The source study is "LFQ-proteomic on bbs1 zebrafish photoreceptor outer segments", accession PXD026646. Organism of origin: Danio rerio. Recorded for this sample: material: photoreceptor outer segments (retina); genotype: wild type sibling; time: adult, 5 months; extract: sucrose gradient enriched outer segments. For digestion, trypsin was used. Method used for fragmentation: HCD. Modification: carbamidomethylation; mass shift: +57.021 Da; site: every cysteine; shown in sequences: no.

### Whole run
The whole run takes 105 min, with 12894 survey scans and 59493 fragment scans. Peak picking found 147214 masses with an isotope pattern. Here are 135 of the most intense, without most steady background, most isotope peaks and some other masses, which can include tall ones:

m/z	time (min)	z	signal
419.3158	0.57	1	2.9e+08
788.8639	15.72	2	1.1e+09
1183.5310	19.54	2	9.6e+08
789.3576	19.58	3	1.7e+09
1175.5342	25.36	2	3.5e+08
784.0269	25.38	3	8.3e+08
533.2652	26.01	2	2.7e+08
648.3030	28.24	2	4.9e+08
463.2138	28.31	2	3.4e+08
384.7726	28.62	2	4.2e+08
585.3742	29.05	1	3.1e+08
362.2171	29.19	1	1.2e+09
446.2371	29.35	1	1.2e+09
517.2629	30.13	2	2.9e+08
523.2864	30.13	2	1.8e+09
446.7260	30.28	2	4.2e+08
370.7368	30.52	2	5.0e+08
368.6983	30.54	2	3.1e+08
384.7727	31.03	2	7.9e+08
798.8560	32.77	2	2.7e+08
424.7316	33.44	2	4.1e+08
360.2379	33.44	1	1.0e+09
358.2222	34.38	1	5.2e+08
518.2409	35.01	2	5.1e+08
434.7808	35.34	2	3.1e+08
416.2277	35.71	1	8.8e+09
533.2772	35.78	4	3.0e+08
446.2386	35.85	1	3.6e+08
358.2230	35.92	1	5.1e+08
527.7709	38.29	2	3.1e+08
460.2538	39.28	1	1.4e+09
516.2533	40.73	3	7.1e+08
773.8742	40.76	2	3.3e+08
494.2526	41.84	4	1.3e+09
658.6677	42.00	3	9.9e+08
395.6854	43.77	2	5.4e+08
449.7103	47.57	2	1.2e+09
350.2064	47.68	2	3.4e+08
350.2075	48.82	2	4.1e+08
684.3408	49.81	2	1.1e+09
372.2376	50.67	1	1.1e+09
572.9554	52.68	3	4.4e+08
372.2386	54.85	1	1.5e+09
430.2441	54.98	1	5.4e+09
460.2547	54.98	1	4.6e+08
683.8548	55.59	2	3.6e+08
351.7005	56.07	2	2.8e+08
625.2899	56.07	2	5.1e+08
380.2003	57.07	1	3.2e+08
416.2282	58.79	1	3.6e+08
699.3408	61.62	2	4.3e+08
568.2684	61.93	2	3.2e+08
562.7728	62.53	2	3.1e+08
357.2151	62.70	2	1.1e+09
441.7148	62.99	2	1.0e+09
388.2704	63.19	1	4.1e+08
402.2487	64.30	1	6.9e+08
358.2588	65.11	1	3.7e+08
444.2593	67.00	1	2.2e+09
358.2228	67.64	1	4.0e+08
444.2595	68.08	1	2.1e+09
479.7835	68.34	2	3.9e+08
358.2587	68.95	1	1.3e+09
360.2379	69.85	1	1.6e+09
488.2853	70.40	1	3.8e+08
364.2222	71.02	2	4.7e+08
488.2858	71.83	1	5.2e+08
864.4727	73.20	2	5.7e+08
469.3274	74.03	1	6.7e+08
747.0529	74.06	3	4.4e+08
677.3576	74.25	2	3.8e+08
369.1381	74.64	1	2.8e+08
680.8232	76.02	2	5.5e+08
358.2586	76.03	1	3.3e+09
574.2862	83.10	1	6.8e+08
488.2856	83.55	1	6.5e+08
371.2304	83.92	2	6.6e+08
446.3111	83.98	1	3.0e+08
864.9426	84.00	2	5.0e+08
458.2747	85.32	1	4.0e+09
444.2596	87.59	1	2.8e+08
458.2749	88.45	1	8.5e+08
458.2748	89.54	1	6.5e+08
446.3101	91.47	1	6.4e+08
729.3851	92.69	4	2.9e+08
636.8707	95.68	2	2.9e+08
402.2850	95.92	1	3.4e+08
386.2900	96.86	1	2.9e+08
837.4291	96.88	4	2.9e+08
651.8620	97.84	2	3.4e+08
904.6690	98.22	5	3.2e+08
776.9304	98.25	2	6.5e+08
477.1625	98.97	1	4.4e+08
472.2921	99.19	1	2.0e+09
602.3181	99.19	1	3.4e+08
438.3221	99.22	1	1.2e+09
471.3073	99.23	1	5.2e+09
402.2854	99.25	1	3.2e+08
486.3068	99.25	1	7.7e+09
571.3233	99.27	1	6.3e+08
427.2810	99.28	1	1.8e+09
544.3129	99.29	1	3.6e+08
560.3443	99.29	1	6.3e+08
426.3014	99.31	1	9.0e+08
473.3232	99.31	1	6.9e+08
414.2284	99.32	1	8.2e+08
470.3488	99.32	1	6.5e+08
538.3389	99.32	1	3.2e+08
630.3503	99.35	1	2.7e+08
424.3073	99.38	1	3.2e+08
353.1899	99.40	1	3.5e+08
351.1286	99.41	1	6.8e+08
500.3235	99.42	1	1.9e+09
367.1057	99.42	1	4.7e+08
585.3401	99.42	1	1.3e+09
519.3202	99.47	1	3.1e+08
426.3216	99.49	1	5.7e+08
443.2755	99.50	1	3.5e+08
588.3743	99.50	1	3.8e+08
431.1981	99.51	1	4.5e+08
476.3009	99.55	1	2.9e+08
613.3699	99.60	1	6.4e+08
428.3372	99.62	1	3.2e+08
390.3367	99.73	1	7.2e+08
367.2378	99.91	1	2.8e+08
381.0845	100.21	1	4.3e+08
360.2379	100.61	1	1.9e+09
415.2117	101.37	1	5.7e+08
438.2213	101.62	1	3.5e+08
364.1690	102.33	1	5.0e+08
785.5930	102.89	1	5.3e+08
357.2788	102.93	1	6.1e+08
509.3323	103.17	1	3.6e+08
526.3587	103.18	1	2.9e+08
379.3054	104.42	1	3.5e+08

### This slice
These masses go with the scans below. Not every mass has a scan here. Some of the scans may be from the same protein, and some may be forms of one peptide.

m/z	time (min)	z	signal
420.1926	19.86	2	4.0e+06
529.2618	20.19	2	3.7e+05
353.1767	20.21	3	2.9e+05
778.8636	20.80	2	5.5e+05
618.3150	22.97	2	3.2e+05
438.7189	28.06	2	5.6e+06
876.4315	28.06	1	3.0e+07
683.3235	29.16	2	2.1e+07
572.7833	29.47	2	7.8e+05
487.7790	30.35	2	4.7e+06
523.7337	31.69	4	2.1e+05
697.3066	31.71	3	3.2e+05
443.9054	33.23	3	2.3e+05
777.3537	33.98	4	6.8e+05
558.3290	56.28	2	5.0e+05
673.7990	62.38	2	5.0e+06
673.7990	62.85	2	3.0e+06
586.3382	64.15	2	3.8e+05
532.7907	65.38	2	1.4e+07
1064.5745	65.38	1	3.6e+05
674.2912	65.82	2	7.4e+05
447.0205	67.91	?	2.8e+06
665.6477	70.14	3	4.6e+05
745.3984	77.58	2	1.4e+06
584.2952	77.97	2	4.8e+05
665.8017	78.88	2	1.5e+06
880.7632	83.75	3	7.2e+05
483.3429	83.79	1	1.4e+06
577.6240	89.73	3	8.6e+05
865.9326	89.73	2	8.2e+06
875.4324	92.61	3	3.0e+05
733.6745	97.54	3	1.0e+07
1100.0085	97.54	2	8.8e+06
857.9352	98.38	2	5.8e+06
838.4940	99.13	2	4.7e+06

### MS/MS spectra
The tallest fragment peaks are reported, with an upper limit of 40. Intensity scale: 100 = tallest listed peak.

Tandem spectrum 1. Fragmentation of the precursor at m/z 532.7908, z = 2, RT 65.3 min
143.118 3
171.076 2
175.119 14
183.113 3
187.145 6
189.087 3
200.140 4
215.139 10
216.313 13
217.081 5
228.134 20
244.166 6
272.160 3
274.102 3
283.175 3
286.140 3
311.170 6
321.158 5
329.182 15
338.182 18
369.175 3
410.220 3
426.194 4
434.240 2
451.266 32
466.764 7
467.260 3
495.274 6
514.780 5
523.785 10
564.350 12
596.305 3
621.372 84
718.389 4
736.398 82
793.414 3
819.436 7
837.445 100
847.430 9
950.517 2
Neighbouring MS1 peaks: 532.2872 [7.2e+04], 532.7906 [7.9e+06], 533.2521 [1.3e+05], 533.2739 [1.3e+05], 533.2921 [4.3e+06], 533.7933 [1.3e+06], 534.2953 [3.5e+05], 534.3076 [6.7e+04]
First choice: GGLTDGLLYR
Confidence: 99%
Interpreted peaks:
143.118 3 unknown
171.076 2 unknown
175.119 14 y1
183.113 3 unknown
187.145 6 int(LT-CO)
189.087 3 int(TD-CO)
200.140 4 a3
215.139 10 int(LT)
216.313 13 unknown
217.081 5 int(TD)
228.134 20 b3
244.166 6 unknown
272.160 3 int(GLT)
274.102 3 int(TDG)
283.175 3 unknown
286.140 3 int(DGL)
311.170 6 b4-H2O
321.158 5 y2-NH3
329.182 15 b4
338.182 18 y2
369.175 3 unknown
410.220 3 y7-H2O 2+
426.194 4 b5-H2O
434.240 2 y3-NH3
451.266 32 y3
466.764 7 y8-H2O 2+
467.260 3 y8-NH3 2+
495.274 6 y9-H2O 2+
514.780 5 unknown
523.785 10 precursor-H2O 2+
564.350 12 y4
596.305 3 b7-H2O
621.372 84 y5
718.389 4 y6-H2O
736.398 82 y6
793.414 3 unknown
819.436 7 y7-H2O
837.445 100 y7
847.430 9 unknown
950.517 2 unknown

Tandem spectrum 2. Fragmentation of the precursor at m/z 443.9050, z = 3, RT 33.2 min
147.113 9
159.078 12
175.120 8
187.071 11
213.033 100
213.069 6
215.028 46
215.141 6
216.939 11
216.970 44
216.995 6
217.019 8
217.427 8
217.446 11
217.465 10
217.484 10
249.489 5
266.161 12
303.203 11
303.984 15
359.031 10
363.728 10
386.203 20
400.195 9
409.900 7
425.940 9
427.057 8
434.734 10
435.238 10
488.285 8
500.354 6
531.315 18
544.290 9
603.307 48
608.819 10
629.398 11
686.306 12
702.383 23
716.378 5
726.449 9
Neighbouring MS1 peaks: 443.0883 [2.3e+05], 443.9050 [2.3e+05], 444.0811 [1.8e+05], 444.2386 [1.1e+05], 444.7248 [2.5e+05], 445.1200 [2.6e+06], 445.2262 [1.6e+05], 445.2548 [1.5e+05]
First choice: LEDRDGLPTSVK
Confidence: 90%
Interpreted peaks:
147.113 9 y1
159.078 12 unknown
175.120 8 unknown
187.071 11 unknown
213.033 100 unknown
213.069 6 unknown
215.028 46 unknown
215.141 6 a2
216.939 11 unknown
216.970 44 unknown
216.995 6 unknown
217.019 8 unknown
217.427 8 unknown
217.446 11 unknown
217.465 10 unknown
217.484 10 unknown
249.489 5 unknown
266.161 12 y5 2+
303.203 11 unknown
303.984 15 unknown
359.031 10 unknown
363.728 10 unknown
386.203 20 unknown
400.195 9 b7 2+
409.900 7 unknown
425.940 9 unknown
427.057 8 unknown
434.734 10 unknown
435.238 10 unknown
488.285 8 unknown
500.354 6 unknown
531.315 18 y5
544.290 9 y10 2+
603.307 48 unknown
608.819 10 y11 2+
629.398 11 unknown
686.306 12 b6
702.383 23 unknown
716.378 5 unknown
726.449 9 unknown

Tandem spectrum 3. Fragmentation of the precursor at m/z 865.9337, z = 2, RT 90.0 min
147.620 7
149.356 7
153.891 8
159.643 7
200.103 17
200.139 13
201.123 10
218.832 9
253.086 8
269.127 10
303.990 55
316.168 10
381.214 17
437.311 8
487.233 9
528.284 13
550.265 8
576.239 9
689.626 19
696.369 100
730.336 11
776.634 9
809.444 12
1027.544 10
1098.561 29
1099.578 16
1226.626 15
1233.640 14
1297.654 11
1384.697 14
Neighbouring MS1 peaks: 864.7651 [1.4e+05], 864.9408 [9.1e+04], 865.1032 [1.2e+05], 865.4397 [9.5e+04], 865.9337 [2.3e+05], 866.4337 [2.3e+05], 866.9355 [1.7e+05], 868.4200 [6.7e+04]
First choice: GAAFSAQAM[Oxidation]AIPAFFSK
Confidence: 99%
Interpreted peaks:
147.620 7 unknown
149.356 7 unknown
153.891 8 unknown
159.643 7 unknown
200.103 17 b3
200.139 13 unknown
201.123 10 unknown
218.832 9 unknown
253.086 8 unknown
269.127 10 unknown
303.990 55 unknown
316.168 10 unknown
381.214 17 y3
437.311 8 unknown
487.233 9 b6-H2O
528.284 13 y4
550.265 8 int(PAFFS)
576.239 9 unknown
689.626 19 unknown
696.369 100 y6
730.336 11 unknown
776.634 9 unknown
809.444 12 y7
1027.544 10 y9
1098.561 29 y10
1099.578 16 unknown
1226.626 15 y11
1233.640 14 unknown
1297.654 11 y12
1384.697 14 y13

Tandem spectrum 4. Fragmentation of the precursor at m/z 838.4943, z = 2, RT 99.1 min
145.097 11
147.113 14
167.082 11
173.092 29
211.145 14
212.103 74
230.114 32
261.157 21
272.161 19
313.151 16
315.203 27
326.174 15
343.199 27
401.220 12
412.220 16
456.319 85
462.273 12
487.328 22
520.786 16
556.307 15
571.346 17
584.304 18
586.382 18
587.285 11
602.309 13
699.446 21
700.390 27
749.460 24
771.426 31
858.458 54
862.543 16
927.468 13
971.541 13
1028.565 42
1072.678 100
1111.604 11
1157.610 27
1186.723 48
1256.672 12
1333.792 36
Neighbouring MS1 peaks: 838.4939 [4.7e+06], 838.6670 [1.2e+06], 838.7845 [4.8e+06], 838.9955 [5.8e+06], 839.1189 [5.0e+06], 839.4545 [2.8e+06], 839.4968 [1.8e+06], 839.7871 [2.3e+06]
First choice: ASALFNPIIYVLLNK
Confidence: 99%
Interpreted peaks:
145.097 11 unknown
147.113 14 y1
167.082 11 unknown
173.092 29 unknown
211.145 14 int(PI)
212.103 74 b3-H2O
230.114 32 b3
261.157 21 y2
272.161 19 int(SAL)
313.151 16 unknown
315.203 27 a4
326.174 15 unknown
343.199 27 b4
401.220 12 unknown
412.220 16 unknown
456.319 85 unknown
462.273 12 unknown
487.328 22 y4
520.786 16 unknown
556.307 15 unknown
571.346 17 unknown
584.304 18 unknown
586.382 18 unknown
587.285 11 b6-NH3
602.309 13 unknown
699.446 21 int(PIIYVL)
700.390 27 unknown
749.460 24 y6
771.426 31 unknown
858.458 54 unknown
862.543 16 y7
927.468 13 unknown
971.541 13 unknown
1028.565 42 unknown
1072.678 100 y9
1111.604 11 unknown
1157.610 27 unknown
1186.723 48 y10
1256.672 12 unknown
1333.792 36 y11

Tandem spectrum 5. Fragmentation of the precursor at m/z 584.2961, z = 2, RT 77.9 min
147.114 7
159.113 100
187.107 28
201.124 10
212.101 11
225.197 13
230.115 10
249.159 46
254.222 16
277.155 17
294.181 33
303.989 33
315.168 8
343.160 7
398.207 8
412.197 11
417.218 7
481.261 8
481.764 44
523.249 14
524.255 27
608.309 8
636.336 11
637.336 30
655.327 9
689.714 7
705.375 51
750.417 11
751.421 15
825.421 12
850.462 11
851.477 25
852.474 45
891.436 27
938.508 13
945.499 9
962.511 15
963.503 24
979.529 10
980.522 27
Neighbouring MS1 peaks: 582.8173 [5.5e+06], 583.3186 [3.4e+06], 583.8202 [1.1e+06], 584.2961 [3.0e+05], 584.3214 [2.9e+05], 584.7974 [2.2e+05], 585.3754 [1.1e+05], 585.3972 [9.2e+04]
First choice: YLADPWQFK
Confidence: 99%
Interpreted peaks:
147.114 7 y1
159.113 100 unknown
187.107 28 unknown
201.124 10 unknown
212.101 11 unknown
225.197 13 unknown
230.115 10 unknown
249.159 46 a2
254.222 16 unknown
277.155 17 b2
294.181 33 y2
303.989 33 unknown
315.168 8 unknown
343.160 7 unknown
398.207 8 unknown
412.197 11 int(PWQ)
417.218 7 unknown
481.261 8 unknown
481.764 44 unknown
523.249 14 unknown
524.255 27 unknown
608.309 8 unknown
636.336 11 unknown
637.336 30 unknown
655.327 9 unknown
689.714 7 unknown
705.375 51 y5
750.417 11 unknown
751.421 15 unknown
825.421 12 unknown
850.462 11 unknown
851.477 25 unknown
852.474 45 unknown
891.436 27 y7
938.508 13 unknown
945.499 9 unknown
962.511 15 unknown
963.503 24 unknown
979.529 10 unknown
980.522 27 unknown

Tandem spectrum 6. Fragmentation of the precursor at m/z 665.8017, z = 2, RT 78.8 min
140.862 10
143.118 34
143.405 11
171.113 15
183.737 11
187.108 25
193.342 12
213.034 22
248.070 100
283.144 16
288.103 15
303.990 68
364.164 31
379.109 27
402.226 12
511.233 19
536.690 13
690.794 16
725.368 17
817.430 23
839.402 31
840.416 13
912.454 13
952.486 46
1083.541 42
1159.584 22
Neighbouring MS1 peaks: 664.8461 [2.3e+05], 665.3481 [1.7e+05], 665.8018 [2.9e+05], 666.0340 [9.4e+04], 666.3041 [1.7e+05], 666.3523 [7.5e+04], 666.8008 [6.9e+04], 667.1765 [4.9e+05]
First choice: SCMLNTLFCGK
Confidence: 99%
Interpreted peaks:
140.862 10 unknown
143.118 34 unknown
143.405 11 unknown
171.113 15 unknown
183.737 11 unknown
187.108 25 y2-NH3
193.342 12 unknown
213.034 22 unknown
248.070 100 b2
283.144 16 unknown
288.103 15 unknown
303.990 68 unknown
364.164 31 y3
379.109 27 b3
402.226 12 unknown
511.233 19 y4
536.690 13 unknown
690.794 16 unknown
725.368 17 y6
817.430 23 unknown
839.402 31 y7
840.416 13 unknown
912.454 13 unknown
952.486 46 y8
1083.541 42 y9
1159.584 22 unknown

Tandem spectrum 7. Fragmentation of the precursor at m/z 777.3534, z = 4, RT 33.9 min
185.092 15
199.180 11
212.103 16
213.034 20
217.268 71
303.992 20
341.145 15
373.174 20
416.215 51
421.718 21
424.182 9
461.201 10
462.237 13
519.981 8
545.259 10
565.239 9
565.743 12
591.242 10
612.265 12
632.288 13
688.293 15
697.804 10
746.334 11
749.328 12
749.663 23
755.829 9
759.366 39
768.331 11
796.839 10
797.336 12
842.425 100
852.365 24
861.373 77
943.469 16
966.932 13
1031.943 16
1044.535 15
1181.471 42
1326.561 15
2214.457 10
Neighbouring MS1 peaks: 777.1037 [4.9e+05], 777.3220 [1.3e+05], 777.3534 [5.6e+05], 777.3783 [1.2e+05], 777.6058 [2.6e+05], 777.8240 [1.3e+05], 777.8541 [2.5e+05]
First choice: TEEERTPNHEGGGPTEPNETTPLTDPDGK with an M+1 precursor
Confidence: 90%
Interpreted peaks:
185.092 15 unknown
199.180 11 unknown
212.103 16 int(PN)
213.034 20 unknown
217.268 71 unknown
303.992 20 unknown
341.145 15 int(EPN)
373.174 20 unknown
416.215 51 y4
421.718 21 y8 2+
424.182 9 unknown
461.201 10 unknown
462.237 13 unknown
519.981 8 unknown
545.259 10 unknown
565.239 9 unknown
565.743 12 unknown
591.242 10 unknown
612.265 12 b10 2+
632.288 13 y6
688.293 15 unknown
697.804 10 b13 2+
746.334 11 b6
749.328 12 unknown
749.663 23 unknown
755.829 9 unknown
759.366 39 unknown
768.331 11 unknown
796.839 10 b15 2+
797.336 12 b15 2+ isotope
842.425 100 y8
852.365 24 b16-H2O 2+
861.373 77 b16 2+
943.469 16 y9
966.932 13 b18 2+
1031.943 16 unknown
1044.535 15 y10
1181.471 42 unknown
1326.561 15 unknown
2214.457 10 unknown

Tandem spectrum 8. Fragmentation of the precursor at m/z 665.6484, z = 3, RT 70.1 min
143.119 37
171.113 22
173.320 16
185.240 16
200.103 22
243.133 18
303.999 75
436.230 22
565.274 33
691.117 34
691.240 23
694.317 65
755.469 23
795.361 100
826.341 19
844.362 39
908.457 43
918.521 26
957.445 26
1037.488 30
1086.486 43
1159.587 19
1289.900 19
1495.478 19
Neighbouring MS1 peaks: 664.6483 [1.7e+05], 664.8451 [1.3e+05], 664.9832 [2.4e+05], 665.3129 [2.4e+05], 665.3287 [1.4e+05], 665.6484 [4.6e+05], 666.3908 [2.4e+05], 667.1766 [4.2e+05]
First choice: AGGGDHFTTIELTEENFR with an M+1 precursor
Confidence: 90%
Interpreted peaks:
143.119 37 unknown
171.113 22 unknown
173.320 16 unknown
185.240 16 unknown
200.103 22 unknown
243.133 18 int(IE)
303.999 75 unknown
436.230 22 y3
565.274 33 y4
691.117 34 unknown
691.240 23 unknown
694.317 65 y5
755.469 23 unknown
795.361 100 y6
826.341 19 b9-H2O
844.362 39 b9
908.457 43 y7
918.521 26 unknown
957.445 26 b10
1037.488 30 y8
1086.486 43 b11
1159.587 19 unknown
1289.900 19 unknown
1495.478 19 unknown

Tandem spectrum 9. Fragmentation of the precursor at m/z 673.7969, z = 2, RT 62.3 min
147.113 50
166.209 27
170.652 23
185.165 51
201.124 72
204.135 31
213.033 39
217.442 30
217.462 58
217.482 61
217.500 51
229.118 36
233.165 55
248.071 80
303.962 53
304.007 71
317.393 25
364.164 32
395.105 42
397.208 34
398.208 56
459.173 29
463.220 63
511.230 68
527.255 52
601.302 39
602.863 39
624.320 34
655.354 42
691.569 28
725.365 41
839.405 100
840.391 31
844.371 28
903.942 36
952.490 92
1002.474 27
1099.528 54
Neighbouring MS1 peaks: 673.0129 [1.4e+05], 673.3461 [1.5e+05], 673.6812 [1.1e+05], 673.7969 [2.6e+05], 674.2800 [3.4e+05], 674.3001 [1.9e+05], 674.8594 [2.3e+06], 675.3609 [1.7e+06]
Against scan 6, the neutral mass is about 15.99 Da heavier. Recurring here: scan 6's b2, y3, y4, y6, y7 and y8. Shifted by that mass: scan 6's b3 to 395.105, y9 to 1099.528.
First choice: SCM[Oxidation]LNTLFCGK
Confidence: 99%
Interpreted peaks:
147.113 50 y1
166.209 27 unknown
170.652 23 unknown
185.165 51 unknown
201.124 72 unknown
204.135 31 y2
213.033 39 unknown
217.442 30 unknown
217.462 58 unknown
217.482 61 unknown
217.500 51 unknown
229.118 36 unknown
233.165 55 unknown
248.071 80 b2
303.962 53 unknown
304.007 71 unknown
317.393 25 unknown
364.164 32 y3
395.105 42 b3
397.208 34 unknown
398.208 56 unknown
459.173 29 unknown
463.220 63 unknown
511.230 68 y4
527.255 52 unknown
601.302 39 unknown
602.863 39 unknown
624.320 34 y5
655.354 42 unknown
691.569 28 unknown
725.365 41 y6
839.405 100 y7
840.391 31 unknown
844.371 28 unknown
903.942 36 unknown
952.490 92 y8
1002.474 27 unknown
1099.528 54 y9

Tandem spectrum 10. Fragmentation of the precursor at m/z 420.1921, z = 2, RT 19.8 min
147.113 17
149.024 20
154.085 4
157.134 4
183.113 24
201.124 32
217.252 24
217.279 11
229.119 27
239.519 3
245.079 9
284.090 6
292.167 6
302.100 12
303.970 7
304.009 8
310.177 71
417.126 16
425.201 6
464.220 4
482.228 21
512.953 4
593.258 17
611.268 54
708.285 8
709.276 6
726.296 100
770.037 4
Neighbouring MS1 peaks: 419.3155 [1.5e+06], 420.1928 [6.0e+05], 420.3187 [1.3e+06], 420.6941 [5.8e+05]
First choice: LDEGDYK
Confidence: 99%
Interpreted peaks:
147.113 17 y1
149.024 20 unknown
154.085 4 unknown
157.134 4 unknown
183.113 24 unknown
201.124 32 a2
217.252 24 unknown
217.279 11 unknown
229.119 27 b2
239.519 3 unknown
245.079 9 int(DE)
284.090 6 int(DEG-H2O)
292.167 6 y2-H2O
302.100 12 int(DEG)
303.970 7 unknown
304.009 8 unknown
310.177 71 y2
417.126 16 int(DEGD)
425.201 6 y3
464.220 4 y4-H2O
482.228 21 y4
512.953 4 unknown
593.258 17 y5-H2O
611.268 54 y5
708.285 8 y6-H2O
709.276 6 y6-NH3
726.296 100 y6
770.037 4 unknown

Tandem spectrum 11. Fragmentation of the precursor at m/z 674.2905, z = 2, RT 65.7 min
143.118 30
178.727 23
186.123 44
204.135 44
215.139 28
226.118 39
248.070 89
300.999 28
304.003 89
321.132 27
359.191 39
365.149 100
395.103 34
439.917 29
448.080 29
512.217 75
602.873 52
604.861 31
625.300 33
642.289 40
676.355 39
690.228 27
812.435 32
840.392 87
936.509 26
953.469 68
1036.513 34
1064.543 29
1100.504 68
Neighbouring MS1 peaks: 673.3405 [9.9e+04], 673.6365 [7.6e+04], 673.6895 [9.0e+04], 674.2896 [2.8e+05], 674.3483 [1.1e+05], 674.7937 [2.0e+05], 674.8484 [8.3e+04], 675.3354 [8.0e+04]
First choice: no confident match

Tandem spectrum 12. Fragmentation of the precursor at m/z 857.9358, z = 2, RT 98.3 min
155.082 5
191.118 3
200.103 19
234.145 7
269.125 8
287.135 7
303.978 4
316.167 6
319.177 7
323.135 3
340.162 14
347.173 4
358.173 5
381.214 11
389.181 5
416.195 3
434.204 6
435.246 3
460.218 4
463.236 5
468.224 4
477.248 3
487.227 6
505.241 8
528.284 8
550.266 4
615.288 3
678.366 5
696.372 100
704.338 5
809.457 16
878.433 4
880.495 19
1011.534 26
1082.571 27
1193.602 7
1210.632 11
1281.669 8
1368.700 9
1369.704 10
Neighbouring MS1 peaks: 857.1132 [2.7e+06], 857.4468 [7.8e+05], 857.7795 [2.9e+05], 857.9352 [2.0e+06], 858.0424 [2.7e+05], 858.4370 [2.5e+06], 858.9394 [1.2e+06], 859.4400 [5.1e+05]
Against scan 3, the neutral mass is about 16.00 Da lighter. The peaks in common include scan 3's b3, y3, y4, y6 and y7. Shifted by that mass: that scan's y9 to 1011.534, y10 to 1082.571, y11 to 1210.632, y12 to 1281.669, y13 to 1368.700.
First choice: GAAFSAQAMAIPAFFSK
Confidence: 99%
Interpreted peaks:
155.082 5 unknown
191.118 3 unknown
200.103 19 b3
234.145 7 y2
269.125 8 int(SAQ-H2O)
287.135 7 int(SAQ)
303.978 4 unknown
316.167 6 int(MAI)
319.177 7 a4
323.135 3 unknown
340.162 14 unknown
347.173 4 b4
358.173 5 int(SAQA)
381.214 11 y3
389.181 5 unknown
416.195 3 b5-H2O
434.204 6 b5
435.246 3 unknown
460.218 4 unknown
463.236 5 int(PAFF)
468.224 4 unknown
477.248 3 a6
487.227 6 b6-H2O
505.241 8 b6
528.284 8 y4
550.266 4 int(PAFFS)
615.288 3 b7-H2O
678.366 5 y6-H2O
696.372 100 y6
704.338 5 b8
809.457 16 y7
878.433 4 unknown
880.495 19 y8
1011.534 26 y9
1082.571 27 y10
1193.602 7 y11-NH3
1210.632 11 y11
1281.669 8 y12
1368.700 9 y13
1369.704 10 y13 isotope

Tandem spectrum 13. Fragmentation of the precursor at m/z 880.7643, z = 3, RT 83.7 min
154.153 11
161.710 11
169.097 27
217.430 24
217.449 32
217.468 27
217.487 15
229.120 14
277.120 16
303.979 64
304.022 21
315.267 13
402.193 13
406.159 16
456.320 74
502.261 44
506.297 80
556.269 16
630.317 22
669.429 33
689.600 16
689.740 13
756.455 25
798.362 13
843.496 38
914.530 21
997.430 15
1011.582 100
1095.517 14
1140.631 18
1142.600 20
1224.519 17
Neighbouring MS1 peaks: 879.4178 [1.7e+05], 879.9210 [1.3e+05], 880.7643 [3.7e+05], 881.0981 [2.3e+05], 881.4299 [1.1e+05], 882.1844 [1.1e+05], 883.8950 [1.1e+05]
First choice: VEPYSSTAM[Oxidation]IEFEEPASSGGVPVLK
Confidence: 90%
Interpreted peaks:
154.153 11 unknown
161.710 11 unknown
169.097 27 int(PA)
217.430 24 unknown
217.449 32 unknown
217.468 27 unknown
217.487 15 unknown
229.120 14 b2
277.120 16 int(EF)
303.979 64 unknown
304.022 21 unknown
315.267 13 unknown
402.193 13 unknown
406.159 16 int(EFE)
456.320 74 y4
502.261 44 unknown
506.297 80 y11 2+
556.269 16 unknown
630.317 22 unknown
669.429 33 y7
689.600 16 unknown
689.740 13 unknown
756.455 25 y8
798.362 13 unknown
843.496 38 y9
914.530 21 y10
997.430 15 unknown
1011.582 100 y11
1095.517 14 b10
1140.631 18 y12
1142.600 20 unknown
1224.519 17 unknown

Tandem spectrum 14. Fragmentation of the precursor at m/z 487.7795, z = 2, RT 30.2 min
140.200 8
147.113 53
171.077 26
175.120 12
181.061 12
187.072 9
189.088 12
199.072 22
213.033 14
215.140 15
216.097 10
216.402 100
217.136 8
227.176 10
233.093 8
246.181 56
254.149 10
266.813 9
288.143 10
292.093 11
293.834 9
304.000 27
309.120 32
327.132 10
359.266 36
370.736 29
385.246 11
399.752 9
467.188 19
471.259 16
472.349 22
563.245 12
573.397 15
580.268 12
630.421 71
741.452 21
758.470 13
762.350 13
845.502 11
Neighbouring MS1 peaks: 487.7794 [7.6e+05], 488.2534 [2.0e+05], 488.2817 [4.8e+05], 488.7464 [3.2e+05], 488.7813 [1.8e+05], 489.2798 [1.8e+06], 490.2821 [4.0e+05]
First choice: ESQGTIIVK
Confidence: 99%
Interpreted peaks:
140.200 8 unknown
147.113 53 y1
171.077 26 unknown
175.120 12 unknown
181.061 12 unknown
187.072 9 unknown
189.088 12 a2
199.072 22 b2-H2O
213.033 14 unknown
215.140 15 int(TI)
216.097 10 int(SQ)
216.402 100 unknown
217.136 8 unknown
227.176 10 int(II)
233.093 8 unknown
246.181 56 y2
254.149 10 unknown
266.813 9 unknown
288.143 10 unknown
292.093 11 unknown
293.834 9 unknown
304.000 27 unknown
309.120 32 unknown
327.132 10 b3-H2O
359.266 36 y3
370.736 29 y7-H2O 2+
385.246 11 int(GTII)
399.752 9 unknown
467.188 19 unknown
471.259 16 unknown
472.349 22 y4
563.245 12 unknown
573.397 15 y5
580.268 12 unknown
630.421 71 y6
741.452 21 y7-NH3
758.470 13 y7
762.350 13 unknown
845.502 11 y8

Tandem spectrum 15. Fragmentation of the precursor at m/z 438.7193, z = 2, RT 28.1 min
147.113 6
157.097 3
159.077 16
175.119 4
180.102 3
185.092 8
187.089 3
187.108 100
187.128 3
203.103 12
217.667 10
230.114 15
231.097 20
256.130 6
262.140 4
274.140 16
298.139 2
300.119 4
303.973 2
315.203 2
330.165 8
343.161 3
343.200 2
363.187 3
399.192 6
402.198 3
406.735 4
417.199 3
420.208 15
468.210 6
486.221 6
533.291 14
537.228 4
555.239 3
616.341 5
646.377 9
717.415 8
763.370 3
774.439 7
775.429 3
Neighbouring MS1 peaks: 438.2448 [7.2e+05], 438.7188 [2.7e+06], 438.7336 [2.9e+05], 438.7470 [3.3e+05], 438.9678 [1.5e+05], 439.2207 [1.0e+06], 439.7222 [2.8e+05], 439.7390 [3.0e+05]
First choice: TEVSSVSPA
Confidence: 98%
Interpreted peaks:
147.113 6 unknown
157.097 3 int(SP-CO)
159.077 16 unknown
175.119 4 unknown
180.102 3 unknown
185.092 8 int(SP)
187.089 3 unknown
187.108 100 y2
187.128 3 unknown
203.103 12 a2
217.667 10 unknown
230.114 15 unknown
231.097 20 b2
256.130 6 y3-H2O
262.140 4 unknown
274.140 16 y3
298.139 2 unknown
300.119 4 unknown
303.973 2 unknown
315.203 2 unknown
330.165 8 b3
343.161 3 unknown
343.200 2 unknown
363.187 3 unknown
399.192 6 b4-H2O
402.198 3 unknown
406.735 4 unknown
417.199 3 b4
420.208 15 unknown
468.210 6 unknown
486.221 6 b5-H2O
533.291 14 unknown
537.228 4 unknown
555.239 3 unknown
616.341 5 unknown
646.377 9 unknown
717.415 8 unknown
763.370 3 unknown
774.439 7 unknown
775.429 3 unknown

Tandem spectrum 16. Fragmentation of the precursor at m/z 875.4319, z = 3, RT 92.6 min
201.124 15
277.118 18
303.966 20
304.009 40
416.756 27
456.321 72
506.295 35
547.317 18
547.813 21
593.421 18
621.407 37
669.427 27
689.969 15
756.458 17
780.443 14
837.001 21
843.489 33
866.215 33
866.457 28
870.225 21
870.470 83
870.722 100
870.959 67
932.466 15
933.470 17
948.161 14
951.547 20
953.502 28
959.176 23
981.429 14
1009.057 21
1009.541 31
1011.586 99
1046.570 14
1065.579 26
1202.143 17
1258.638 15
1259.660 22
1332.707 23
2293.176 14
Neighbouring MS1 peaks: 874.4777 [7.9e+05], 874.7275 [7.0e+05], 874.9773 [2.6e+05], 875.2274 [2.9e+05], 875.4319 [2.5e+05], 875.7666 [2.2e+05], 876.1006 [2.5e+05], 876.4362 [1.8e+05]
Relative to scan 13, the neutral mass is about 16.00 Da lighter. The peaks in common include scan 13's y4, y7, y8, y9, y11 and y11 2+.
First choice: VEPYSSTAMIEFEEPASSGGVPVLK
Confidence: 60%
Also possible: something unlisted, probability 40%
Interpreted peaks:
201.124 15 a2
277.118 18 unknown
303.966 20 unknown
304.009 40 unknown
416.756 27 unknown
456.321 72 y4
506.295 35 y11 2+
547.317 18 unknown
547.813 21 unknown
593.421 18 unknown
621.407 37 unknown
669.427 27 y7
689.969 15 unknown
756.458 17 y8
780.443 14 unknown
837.001 21 unknown
843.489 33 y9
866.215 33 unknown
866.457 28 unknown
870.225 21 unknown
870.470 83 unknown
870.722 100 unknown
870.959 67 unknown
932.466 15 unknown
933.470 17 unknown
948.161 14 unknown
951.547 20 unknown
953.502 28 unknown
959.176 23 unknown
981.429 14 unknown
1009.057 21 unknown
1009.541 31 unknown
1011.586 99 y11
1046.570 14 unknown
1065.579 26 unknown
1202.143 17 unknown
1258.638 15 unknown
1259.660 22 unknown
1332.707 23 unknown
2293.176 14 unknown

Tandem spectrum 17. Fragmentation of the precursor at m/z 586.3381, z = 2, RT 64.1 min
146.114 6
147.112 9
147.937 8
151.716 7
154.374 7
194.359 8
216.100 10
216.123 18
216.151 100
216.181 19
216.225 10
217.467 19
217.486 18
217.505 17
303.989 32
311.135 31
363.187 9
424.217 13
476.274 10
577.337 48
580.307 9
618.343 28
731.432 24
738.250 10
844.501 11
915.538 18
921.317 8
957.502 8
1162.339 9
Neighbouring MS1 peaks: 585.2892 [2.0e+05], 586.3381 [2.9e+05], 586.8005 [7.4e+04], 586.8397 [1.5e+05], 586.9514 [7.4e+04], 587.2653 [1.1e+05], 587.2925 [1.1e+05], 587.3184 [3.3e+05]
First choice: QQALLAAISEK
Confidence: 99%
Interpreted peaks:
146.114 6 unknown
147.112 9 y1
147.937 8 unknown
151.716 7 unknown
154.374 7 unknown
194.359 8 unknown
216.100 10 unknown
216.123 18 unknown
216.151 100 unknown
216.181 19 unknown
216.225 10 unknown
217.467 19 unknown
217.486 18 unknown
217.505 17 unknown
303.989 32 unknown
311.135 31 b3-NH3
363.187 9 y3
424.217 13 b4-NH3
476.274 10 y4
577.337 48 precursor-H2O 2+
580.307 9 unknown
618.343 28 y6
731.432 24 y7
738.250 10 unknown
844.501 11 y8
915.538 18 y9
921.317 8 unknown
957.502 8 unknown
1162.339 9 unknown

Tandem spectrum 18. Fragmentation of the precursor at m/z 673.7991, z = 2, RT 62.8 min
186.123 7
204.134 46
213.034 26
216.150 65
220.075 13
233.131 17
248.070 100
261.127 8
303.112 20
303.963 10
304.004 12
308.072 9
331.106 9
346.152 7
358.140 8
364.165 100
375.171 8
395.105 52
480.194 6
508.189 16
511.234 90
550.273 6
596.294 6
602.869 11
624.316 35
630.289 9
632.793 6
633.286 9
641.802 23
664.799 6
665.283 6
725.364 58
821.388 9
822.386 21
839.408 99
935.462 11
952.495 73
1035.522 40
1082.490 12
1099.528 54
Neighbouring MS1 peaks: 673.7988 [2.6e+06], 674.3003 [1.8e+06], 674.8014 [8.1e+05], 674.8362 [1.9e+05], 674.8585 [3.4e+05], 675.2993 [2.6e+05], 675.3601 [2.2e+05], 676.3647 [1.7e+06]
The same precursor as scan 9. Shared peaks include that scan's y2, y3, y4, y5, y6, y7, y8 and y9.
First choice: SCM[Oxidation]LNTLFCGK
Confidence: 99%
Interpreted peaks:
186.123 7 y2-H2O
204.134 46 y2
213.034 26 unknown
216.150 65 unknown
220.075 13 a2
233.131 17 int(M[Oxidation]L-CO)
248.070 100 b2
261.127 8 int(M[Oxidation]L)
303.112 20 unknown
303.963 10 unknown
304.004 12 unknown
308.072 9 int(CM[Oxidation])
331.106 9 b3-CH4SO
346.152 7 y3-H2O
358.140 8 unknown
364.165 100 y3
375.171 8 int(M[Oxidation]LN)
395.105 52 b3
480.194 6 a4
508.189 16 b4
511.234 90 y4
550.273 6 y9 2+
596.294 6 unknown
602.869 11 unknown
624.316 35 y5
630.289 9 unknown
632.793 6 unknown
633.286 9 unknown
641.802 23 precursor-CH4SO 2+
664.799 6 precursor-H2O 2+
665.283 6 precursor-NH3 2+
725.364 58 y6
821.388 9 unknown
822.386 21 y7-NH3
839.408 99 y7
935.462 11 y8-NH3
952.495 73 y8
1035.522 40 y9-CH4SO
1082.490 12 y9-NH3
1099.528 54 y9

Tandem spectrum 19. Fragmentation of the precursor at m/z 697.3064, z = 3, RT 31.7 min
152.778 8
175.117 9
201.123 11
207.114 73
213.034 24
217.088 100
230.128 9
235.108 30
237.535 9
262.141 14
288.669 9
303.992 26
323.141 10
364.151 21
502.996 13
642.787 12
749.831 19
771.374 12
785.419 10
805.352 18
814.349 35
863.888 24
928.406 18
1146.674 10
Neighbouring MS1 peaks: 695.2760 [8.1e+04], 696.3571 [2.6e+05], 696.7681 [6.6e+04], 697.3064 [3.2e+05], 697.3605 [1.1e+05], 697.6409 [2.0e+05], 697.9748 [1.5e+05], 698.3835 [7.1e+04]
First choice: SFEVEDVDSSSHSSSPHTR
Confidence: 90%
Interpreted peaks:
152.778 8 unknown
175.117 9 y1
201.123 11 unknown
207.114 73 y3 2+
213.034 24 unknown
217.088 100 unknown
230.128 9 unknown
235.108 30 b2
237.535 9 unknown
262.141 14 unknown
288.669 9 unknown
303.992 26 unknown
323.141 10 unknown
364.151 21 b3
502.996 13 unknown
642.787 12 y12 2+
749.831 19 y14 2+
771.374 12 y7
785.419 10 unknown
805.352 18 y15-H2O 2+
814.349 35 y15 2+
863.888 24 y16 2+
928.406 18 y17 2+
1146.674 10 unknown

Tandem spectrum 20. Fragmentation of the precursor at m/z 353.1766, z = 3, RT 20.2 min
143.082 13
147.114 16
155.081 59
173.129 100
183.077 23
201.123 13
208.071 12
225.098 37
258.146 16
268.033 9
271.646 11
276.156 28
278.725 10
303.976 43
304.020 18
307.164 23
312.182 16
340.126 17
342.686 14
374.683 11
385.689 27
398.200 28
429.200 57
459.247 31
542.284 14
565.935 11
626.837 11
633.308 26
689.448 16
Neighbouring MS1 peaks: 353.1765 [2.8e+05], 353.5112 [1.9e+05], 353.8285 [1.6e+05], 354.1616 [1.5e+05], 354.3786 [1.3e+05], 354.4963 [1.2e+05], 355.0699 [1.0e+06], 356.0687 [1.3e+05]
First choice: SISHDIEEK
Confidence: 99%
Interpreted peaks:
143.082 13 unknown
147.114 16 y1
155.081 59 unknown
173.129 100 a2
183.077 23 unknown
201.123 13 b2
208.071 12 unknown
225.098 37 unknown
258.146 16 y2-H2O
268.033 9 unknown
271.646 11 unknown
276.156 28 y2
278.725 10 unknown
303.976 43 unknown
304.020 18 unknown
307.164 23 unknown
312.182 16 unknown
340.126 17 int(SHD)
342.686 14 unknown
374.683 11 unknown
385.689 27 y6 2+
398.200 28 unknown
429.200 57 y7 2+
459.247 31 unknown
542.284 14 unknown
565.935 11 unknown
626.837 11 unknown
633.308 26 y5
689.448 16 unknown

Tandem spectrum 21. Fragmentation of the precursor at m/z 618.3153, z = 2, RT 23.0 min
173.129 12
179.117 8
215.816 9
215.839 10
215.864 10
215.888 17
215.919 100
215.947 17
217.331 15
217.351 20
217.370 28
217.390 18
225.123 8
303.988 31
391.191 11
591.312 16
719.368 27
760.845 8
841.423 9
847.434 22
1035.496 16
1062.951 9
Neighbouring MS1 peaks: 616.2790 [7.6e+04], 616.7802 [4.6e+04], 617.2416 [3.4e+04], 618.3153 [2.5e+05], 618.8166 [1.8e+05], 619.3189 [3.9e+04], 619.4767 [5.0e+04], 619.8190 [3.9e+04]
First choice: LSSTQQSLSER
Confidence: 99%
Interpreted peaks:
173.129 12 a2
179.117 8 unknown
215.816 9 unknown
215.839 10 unknown
215.864 10 unknown
215.888 17 unknown
215.919 100 unknown
215.947 17 unknown
217.331 15 unknown
217.351 20 unknown
217.370 28 unknown
217.390 18 unknown
225.123 8 unknown
303.988 31 unknown
391.191 11 y3
591.312 16 y5
719.368 27 y6
760.845 8 unknown
841.423 9 unknown
847.434 22 y7
1035.496 16 y9
1062.951 9 unknown

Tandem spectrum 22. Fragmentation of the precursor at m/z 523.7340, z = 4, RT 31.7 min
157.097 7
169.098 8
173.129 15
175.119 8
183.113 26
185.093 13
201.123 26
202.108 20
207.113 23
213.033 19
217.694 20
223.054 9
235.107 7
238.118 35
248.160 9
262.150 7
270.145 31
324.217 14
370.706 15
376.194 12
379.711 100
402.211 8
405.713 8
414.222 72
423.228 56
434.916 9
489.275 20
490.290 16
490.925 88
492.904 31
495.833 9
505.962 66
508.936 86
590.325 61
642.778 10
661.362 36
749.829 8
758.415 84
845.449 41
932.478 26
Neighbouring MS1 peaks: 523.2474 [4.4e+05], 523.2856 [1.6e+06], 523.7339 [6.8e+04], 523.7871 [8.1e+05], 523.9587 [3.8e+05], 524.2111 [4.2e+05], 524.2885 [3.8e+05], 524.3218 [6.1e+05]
First choice: SFEVEDVDSSSHSSSPHTR with an M+2 precursor
Confidence: 30%
Also possible: something unlisted, probability 70%
Interpreted peaks:
157.097 7 unknown
169.098 8 unknown
173.129 15 unknown
175.119 8 y1
183.113 26 unknown
185.093 13 unknown
201.123 26 unknown
202.108 20 unknown
207.113 23 y3 2+
213.033 19 unknown
217.694 20 unknown
223.054 9 unknown
235.107 7 b2
238.118 35 unknown
248.160 9 unknown
262.150 7 unknown
270.145 31 unknown
324.217 14 unknown
370.706 15 unknown
376.194 12 unknown
379.711 100 unknown
402.211 8 unknown
405.713 8 unknown
414.222 72 unknown
423.228 56 unknown
434.916 9 unknown
489.275 20 unknown
490.290 16 unknown
490.925 88 unknown
492.904 31 unknown
495.833 9 unknown
505.962 66 unknown
508.936 86 unknown
590.325 61 unknown
642.778 10 y12 2+
661.362 36 unknown
749.829 8 y14 2+
758.415 84 unknown
845.449 41 unknown
932.478 26 unknown

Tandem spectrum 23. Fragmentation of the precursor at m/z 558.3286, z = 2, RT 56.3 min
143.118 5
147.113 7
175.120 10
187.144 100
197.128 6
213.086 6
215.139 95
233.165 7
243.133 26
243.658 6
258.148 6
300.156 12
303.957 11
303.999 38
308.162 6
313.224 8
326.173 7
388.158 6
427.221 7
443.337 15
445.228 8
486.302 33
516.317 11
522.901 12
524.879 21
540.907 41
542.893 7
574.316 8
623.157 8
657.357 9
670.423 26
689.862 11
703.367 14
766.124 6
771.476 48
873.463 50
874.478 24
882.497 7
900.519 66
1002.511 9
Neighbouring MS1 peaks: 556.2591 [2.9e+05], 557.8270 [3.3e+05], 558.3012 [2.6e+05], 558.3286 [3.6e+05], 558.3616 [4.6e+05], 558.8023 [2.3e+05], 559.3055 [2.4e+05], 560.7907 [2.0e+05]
First choice: TLETIAPITR with an M+1 precursor
Confidence: 99%
Interpreted peaks:
143.118 5 unknown
147.113 7 unknown
175.120 10 y1
187.144 100 a2
197.128 6 b2-H2O
213.086 6 unknown
215.139 95 b2
233.165 7 unknown
243.133 26 int(LE)
243.658 6 unknown
258.148 6 unknown
300.156 12 unknown
303.957 11 unknown
303.999 38 unknown
308.162 6 unknown
313.224 8 unknown
326.173 7 b3-H2O
388.158 6 unknown
427.221 7 b4-H2O
443.337 15 unknown
445.228 8 b4
486.302 33 y4
516.317 11 unknown
522.901 12 unknown
524.879 21 unknown
540.907 41 unknown
542.893 7 unknown
574.316 8 unknown
623.157 8 unknown
657.357 9 unknown
670.423 26 y6
689.862 11 unknown
703.367 14 unknown
766.124 6 unknown
771.476 48 y7
873.463 50 unknown
874.478 24 unknown
882.497 7 y8-H2O
900.519 66 y8
1002.511 9 unknown

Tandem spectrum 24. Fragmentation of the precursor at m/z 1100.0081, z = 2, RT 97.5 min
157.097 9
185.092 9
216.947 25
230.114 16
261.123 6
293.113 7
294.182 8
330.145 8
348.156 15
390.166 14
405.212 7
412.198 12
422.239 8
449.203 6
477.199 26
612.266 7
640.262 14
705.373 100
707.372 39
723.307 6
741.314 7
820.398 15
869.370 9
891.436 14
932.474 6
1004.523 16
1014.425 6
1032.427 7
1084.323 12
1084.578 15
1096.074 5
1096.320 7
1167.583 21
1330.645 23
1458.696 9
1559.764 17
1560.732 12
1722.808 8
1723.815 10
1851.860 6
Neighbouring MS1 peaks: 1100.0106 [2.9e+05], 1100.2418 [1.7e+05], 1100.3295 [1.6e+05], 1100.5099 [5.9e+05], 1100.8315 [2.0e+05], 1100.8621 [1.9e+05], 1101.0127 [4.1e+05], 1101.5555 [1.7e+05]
Against scan 5, this peptide measures about 1031.42 Da heavier. Recurring here: that scan's y2, y5 and y7.
First choice: SPYEYTQYYLADPWQFK
Confidence: 99%
Interpreted peaks:
157.097 9 a2
185.092 9 b2
216.947 25 unknown
230.114 16 int(TQ)
261.123 6 int(PY)
293.113 7 int(YE)
294.182 8 y2
330.145 8 b3-H2O
348.156 15 b3
390.166 14 int(PYE)
405.212 7 y3-NH3
412.198 12 int(PWQ)
422.239 8 y3
449.203 6 a4
477.199 26 b4
612.266 7 a5
640.262 14 b5
705.373 100 y5
707.372 39 unknown
723.307 6 b6-H2O
741.314 7 b6
820.398 15 y6
869.370 9 b7
891.436 14 y7
932.474 6 unknown
1004.523 16 y8
1014.425 6 b8-H2O
1032.427 7 b8
1084.323 12 unknown
1084.578 15 unknown
1096.074 5 unknown
1096.320 7 unknown
1167.583 21 y9
1330.645 23 y10
1458.696 9 y11
1559.764 17 y12
1560.732 12 unknown
1722.808 8 y13
1723.815 10 y13 isotope
1851.860 6 y14

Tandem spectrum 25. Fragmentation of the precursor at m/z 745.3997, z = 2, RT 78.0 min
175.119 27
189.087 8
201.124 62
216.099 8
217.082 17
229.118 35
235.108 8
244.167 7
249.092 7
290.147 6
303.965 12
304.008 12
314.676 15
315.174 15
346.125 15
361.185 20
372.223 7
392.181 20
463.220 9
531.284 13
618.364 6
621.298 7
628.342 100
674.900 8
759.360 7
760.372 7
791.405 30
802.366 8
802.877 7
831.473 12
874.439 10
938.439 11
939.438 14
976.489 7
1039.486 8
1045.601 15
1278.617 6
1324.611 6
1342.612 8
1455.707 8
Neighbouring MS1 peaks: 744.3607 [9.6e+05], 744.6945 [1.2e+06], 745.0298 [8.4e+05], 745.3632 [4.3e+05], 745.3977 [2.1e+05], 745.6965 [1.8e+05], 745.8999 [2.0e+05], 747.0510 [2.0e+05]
First choice: SEEVTLNVFVQPK
Confidence: 90%
Interpreted peaks:
175.119 27 unknown
189.087 8 a2
201.124 62 unknown
216.099 8 unknown
217.082 17 b2
229.118 35 unknown
235.108 8 unknown
244.167 7 y2
249.092 7 unknown
290.147 6 unknown
303.965 12 unknown
304.008 12 unknown
314.676 15 unknown
315.174 15 unknown
346.125 15 b3
361.185 20 unknown
372.223 7 y3
392.181 20 unknown
463.220 9 unknown
531.284 13 unknown
618.364 6 y5
621.298 7 unknown
628.342 100 unknown
674.900 8 unknown
759.360 7 unknown
760.372 7 unknown
791.405 30 unknown
802.366 8 unknown
802.877 7 unknown
831.473 12 y7
874.439 10 unknown
938.439 11 unknown
939.438 14 unknown
976.489 7 unknown
1039.486 8 unknown
1045.601 15 y9
1278.617 6 unknown
1324.611 6 unknown
1342.612 8 unknown
1455.707 8 unknown
Further peaks fit a co-eluting peptide: DLYANTVLSGGTTM[Oxidation]YPGIADR/3 at m/z 744.36, with y1 175.119, b2 229.118, y2 290.147, y3 361.185, b3 392.181, b4 463.220, y6 628.342, y7 791.405, y8 938.439, y9 1039.486

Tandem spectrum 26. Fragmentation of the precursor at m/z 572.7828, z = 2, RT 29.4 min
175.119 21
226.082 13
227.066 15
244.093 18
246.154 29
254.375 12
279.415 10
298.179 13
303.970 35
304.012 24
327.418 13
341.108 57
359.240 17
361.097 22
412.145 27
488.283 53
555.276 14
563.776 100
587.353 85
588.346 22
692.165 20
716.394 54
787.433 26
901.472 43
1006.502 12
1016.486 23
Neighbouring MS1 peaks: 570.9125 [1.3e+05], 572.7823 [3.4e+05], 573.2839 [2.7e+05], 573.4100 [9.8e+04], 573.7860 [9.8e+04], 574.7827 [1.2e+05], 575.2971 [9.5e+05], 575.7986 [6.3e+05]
First choice: QDNAEVEIAR
Confidence: 99%
Interpreted peaks:
175.119 21 y1
226.082 13 b2-H2O
227.066 15 b2-NH3
244.093 18 b2
246.154 29 y2
254.375 12 unknown
279.415 10 unknown
298.179 13 unknown
303.970 35 unknown
304.012 24 unknown
327.418 13 unknown
341.108 57 b3-NH3
359.240 17 y3
361.097 22 unknown
412.145 27 b4-NH3
488.283 53 y4
555.276 14 unknown
563.776 100 precursor-H2O 2+
587.353 85 y5
588.346 22 unknown
692.165 20 unknown
716.394 54 y6
787.433 26 y7
901.472 43 y8
1006.502 12 unknown
1016.486 23 unknown

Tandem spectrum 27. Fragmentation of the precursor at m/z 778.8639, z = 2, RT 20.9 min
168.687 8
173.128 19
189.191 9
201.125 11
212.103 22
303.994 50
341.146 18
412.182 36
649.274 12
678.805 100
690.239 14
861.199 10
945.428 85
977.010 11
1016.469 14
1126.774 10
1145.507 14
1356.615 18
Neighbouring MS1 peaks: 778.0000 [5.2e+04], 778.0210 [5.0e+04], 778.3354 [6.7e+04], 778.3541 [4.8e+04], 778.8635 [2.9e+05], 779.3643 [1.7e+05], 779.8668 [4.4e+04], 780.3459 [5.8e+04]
First choice: TVPNEAPQAN[Deamidated]GNESK
Confidence: 70%
Also possible: TVPNEAPQANGN[Deamidated]ESK, probability 15%; something unlisted, probability 15%
Interpreted peaks for the leading candidate:
168.687 8 unknown
173.128 19 a2
189.191 9 unknown
201.125 11 b2
212.103 22 int(PN)
303.994 50 unknown
341.146 18 int(PNE)
412.182 36 int(PNEA)
649.274 12 y6
678.805 100 y13 2+
690.239 14 unknown
861.199 10 unknown
945.428 85 y9
977.010 11 unknown
1016.469 14 y10
1126.774 10 unknown
1145.507 14 y11
1356.615 18 y13

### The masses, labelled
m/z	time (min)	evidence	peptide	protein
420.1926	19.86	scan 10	LDEGDYK	ncam1a
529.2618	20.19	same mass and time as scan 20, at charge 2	SISHDIEEK	septin9b
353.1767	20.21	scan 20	SISHDIEEK	septin9b
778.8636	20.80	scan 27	TVPNEAPQAN[Deamidated]GNESK (uncertain)	ncam1a, if the peptide is right
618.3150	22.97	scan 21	LSSTQQSLSER	erc2
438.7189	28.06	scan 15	TEVSSVSPA	opn1mw2 (or a close relative)
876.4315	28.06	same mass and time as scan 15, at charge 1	TEVSSVSPA	opn1mw2 (or a close relative)
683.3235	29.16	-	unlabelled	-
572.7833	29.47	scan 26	QDNAEVEIAR	prkar2aa
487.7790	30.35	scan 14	ESQGTIIVK	ncam1a
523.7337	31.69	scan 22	SFEVEDVDSSSHSSSPHTR with an M+2 precursor (only a guess)	septin9b, if the peptide is right
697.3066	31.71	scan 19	SFEVEDVDSSSHSSSPHTR	septin9b
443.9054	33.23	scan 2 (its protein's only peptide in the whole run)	LEDRDGLPTSVK	cars1 (rests on one peptide)
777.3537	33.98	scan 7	TEEERTPNHEGGGPTEPNETTPLTDPDGK with an M+1 precursor	a variant or close relative of ncam1a
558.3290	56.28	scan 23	TLETIAPITR with an M+1 precursor	septin9b
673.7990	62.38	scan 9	SCM[Oxidation]LNTLFCGK	opn1mw2 (or a close relative)
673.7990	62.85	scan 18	SCM[Oxidation]LNTLFCGK	opn1mw2 (or a close relative)
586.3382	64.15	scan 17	QQALLAAISEK	erc2
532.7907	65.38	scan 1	GGLTDGLLYR	cox7a2a
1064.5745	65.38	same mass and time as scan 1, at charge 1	GGLTDGLLYR	cox7a2a
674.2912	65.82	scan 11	unlabelled	-
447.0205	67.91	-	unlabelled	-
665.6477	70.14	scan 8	AGGGDHFTTIELTEENFR with an M+1 precursor	erc2
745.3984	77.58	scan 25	SEEVTLNVFVQPK	ncam1a
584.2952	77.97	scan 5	YLADPWQFK	opn1mw2
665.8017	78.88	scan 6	SCMLNTLFCGK	opn1mw2 (or a close relative)
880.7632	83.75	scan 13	VEPYSSTAM[Oxidation]IEFEEPASSGGVPVLK	ncam1a
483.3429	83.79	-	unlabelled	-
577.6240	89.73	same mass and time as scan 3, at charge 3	GAAFSAQAM[Oxidation]AIPAFFSK	opn1mw2
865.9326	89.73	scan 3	GAAFSAQAM[Oxidation]AIPAFFSK	opn1mw2
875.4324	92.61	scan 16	VEPYSSTAMIEFEEPASSGGVPVLK (uncertain)	ncam1a, if the peptide is right
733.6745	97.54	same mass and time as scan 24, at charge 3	SPYEYTQYYLADPWQFK	opn1mw2
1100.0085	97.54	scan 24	SPYEYTQYYLADPWQFK	opn1mw2
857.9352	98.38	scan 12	GAAFSAQAMAIPAFFSK	opn1mw2
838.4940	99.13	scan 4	ASALFNPIIYVLLNK	opn1mw2

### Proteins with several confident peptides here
- Scans 3, 4, 5, 6, 9, 12, 15, 18 and 24: 6 peptides of Green-sensitive opsin-2 (opn1mw2, Q8AYM8). These scans cover residues 22-38, 280-311, 315-325 and 341-349 of its 349 residues. 2 of the peptides could also come from a close relative.
- Scans 7, 10, 13, 14 and 25: 5 peptides of Neural cell adhesion molecule 1a isoform X1 (ncam1a, A0AB32TEP5) or of its close relatives. Scans 16 and 27 may belong here too.
- Scans 8, 17 and 21: 3 peptides of ERC protein 2 isoform X1 (erc2, A0AB32U3W7). These scans cover residues 258-275, 885-895 and 918-928 of its 1168 residues.
- Scans 19, 20 and 23: 3 peptides of Septin 9b (septin9b, A0A2R8Q8Y9). These scans cover residues 13-31, 129-138 and 311-319 of its 560 residues. Scan 22 may belong here too.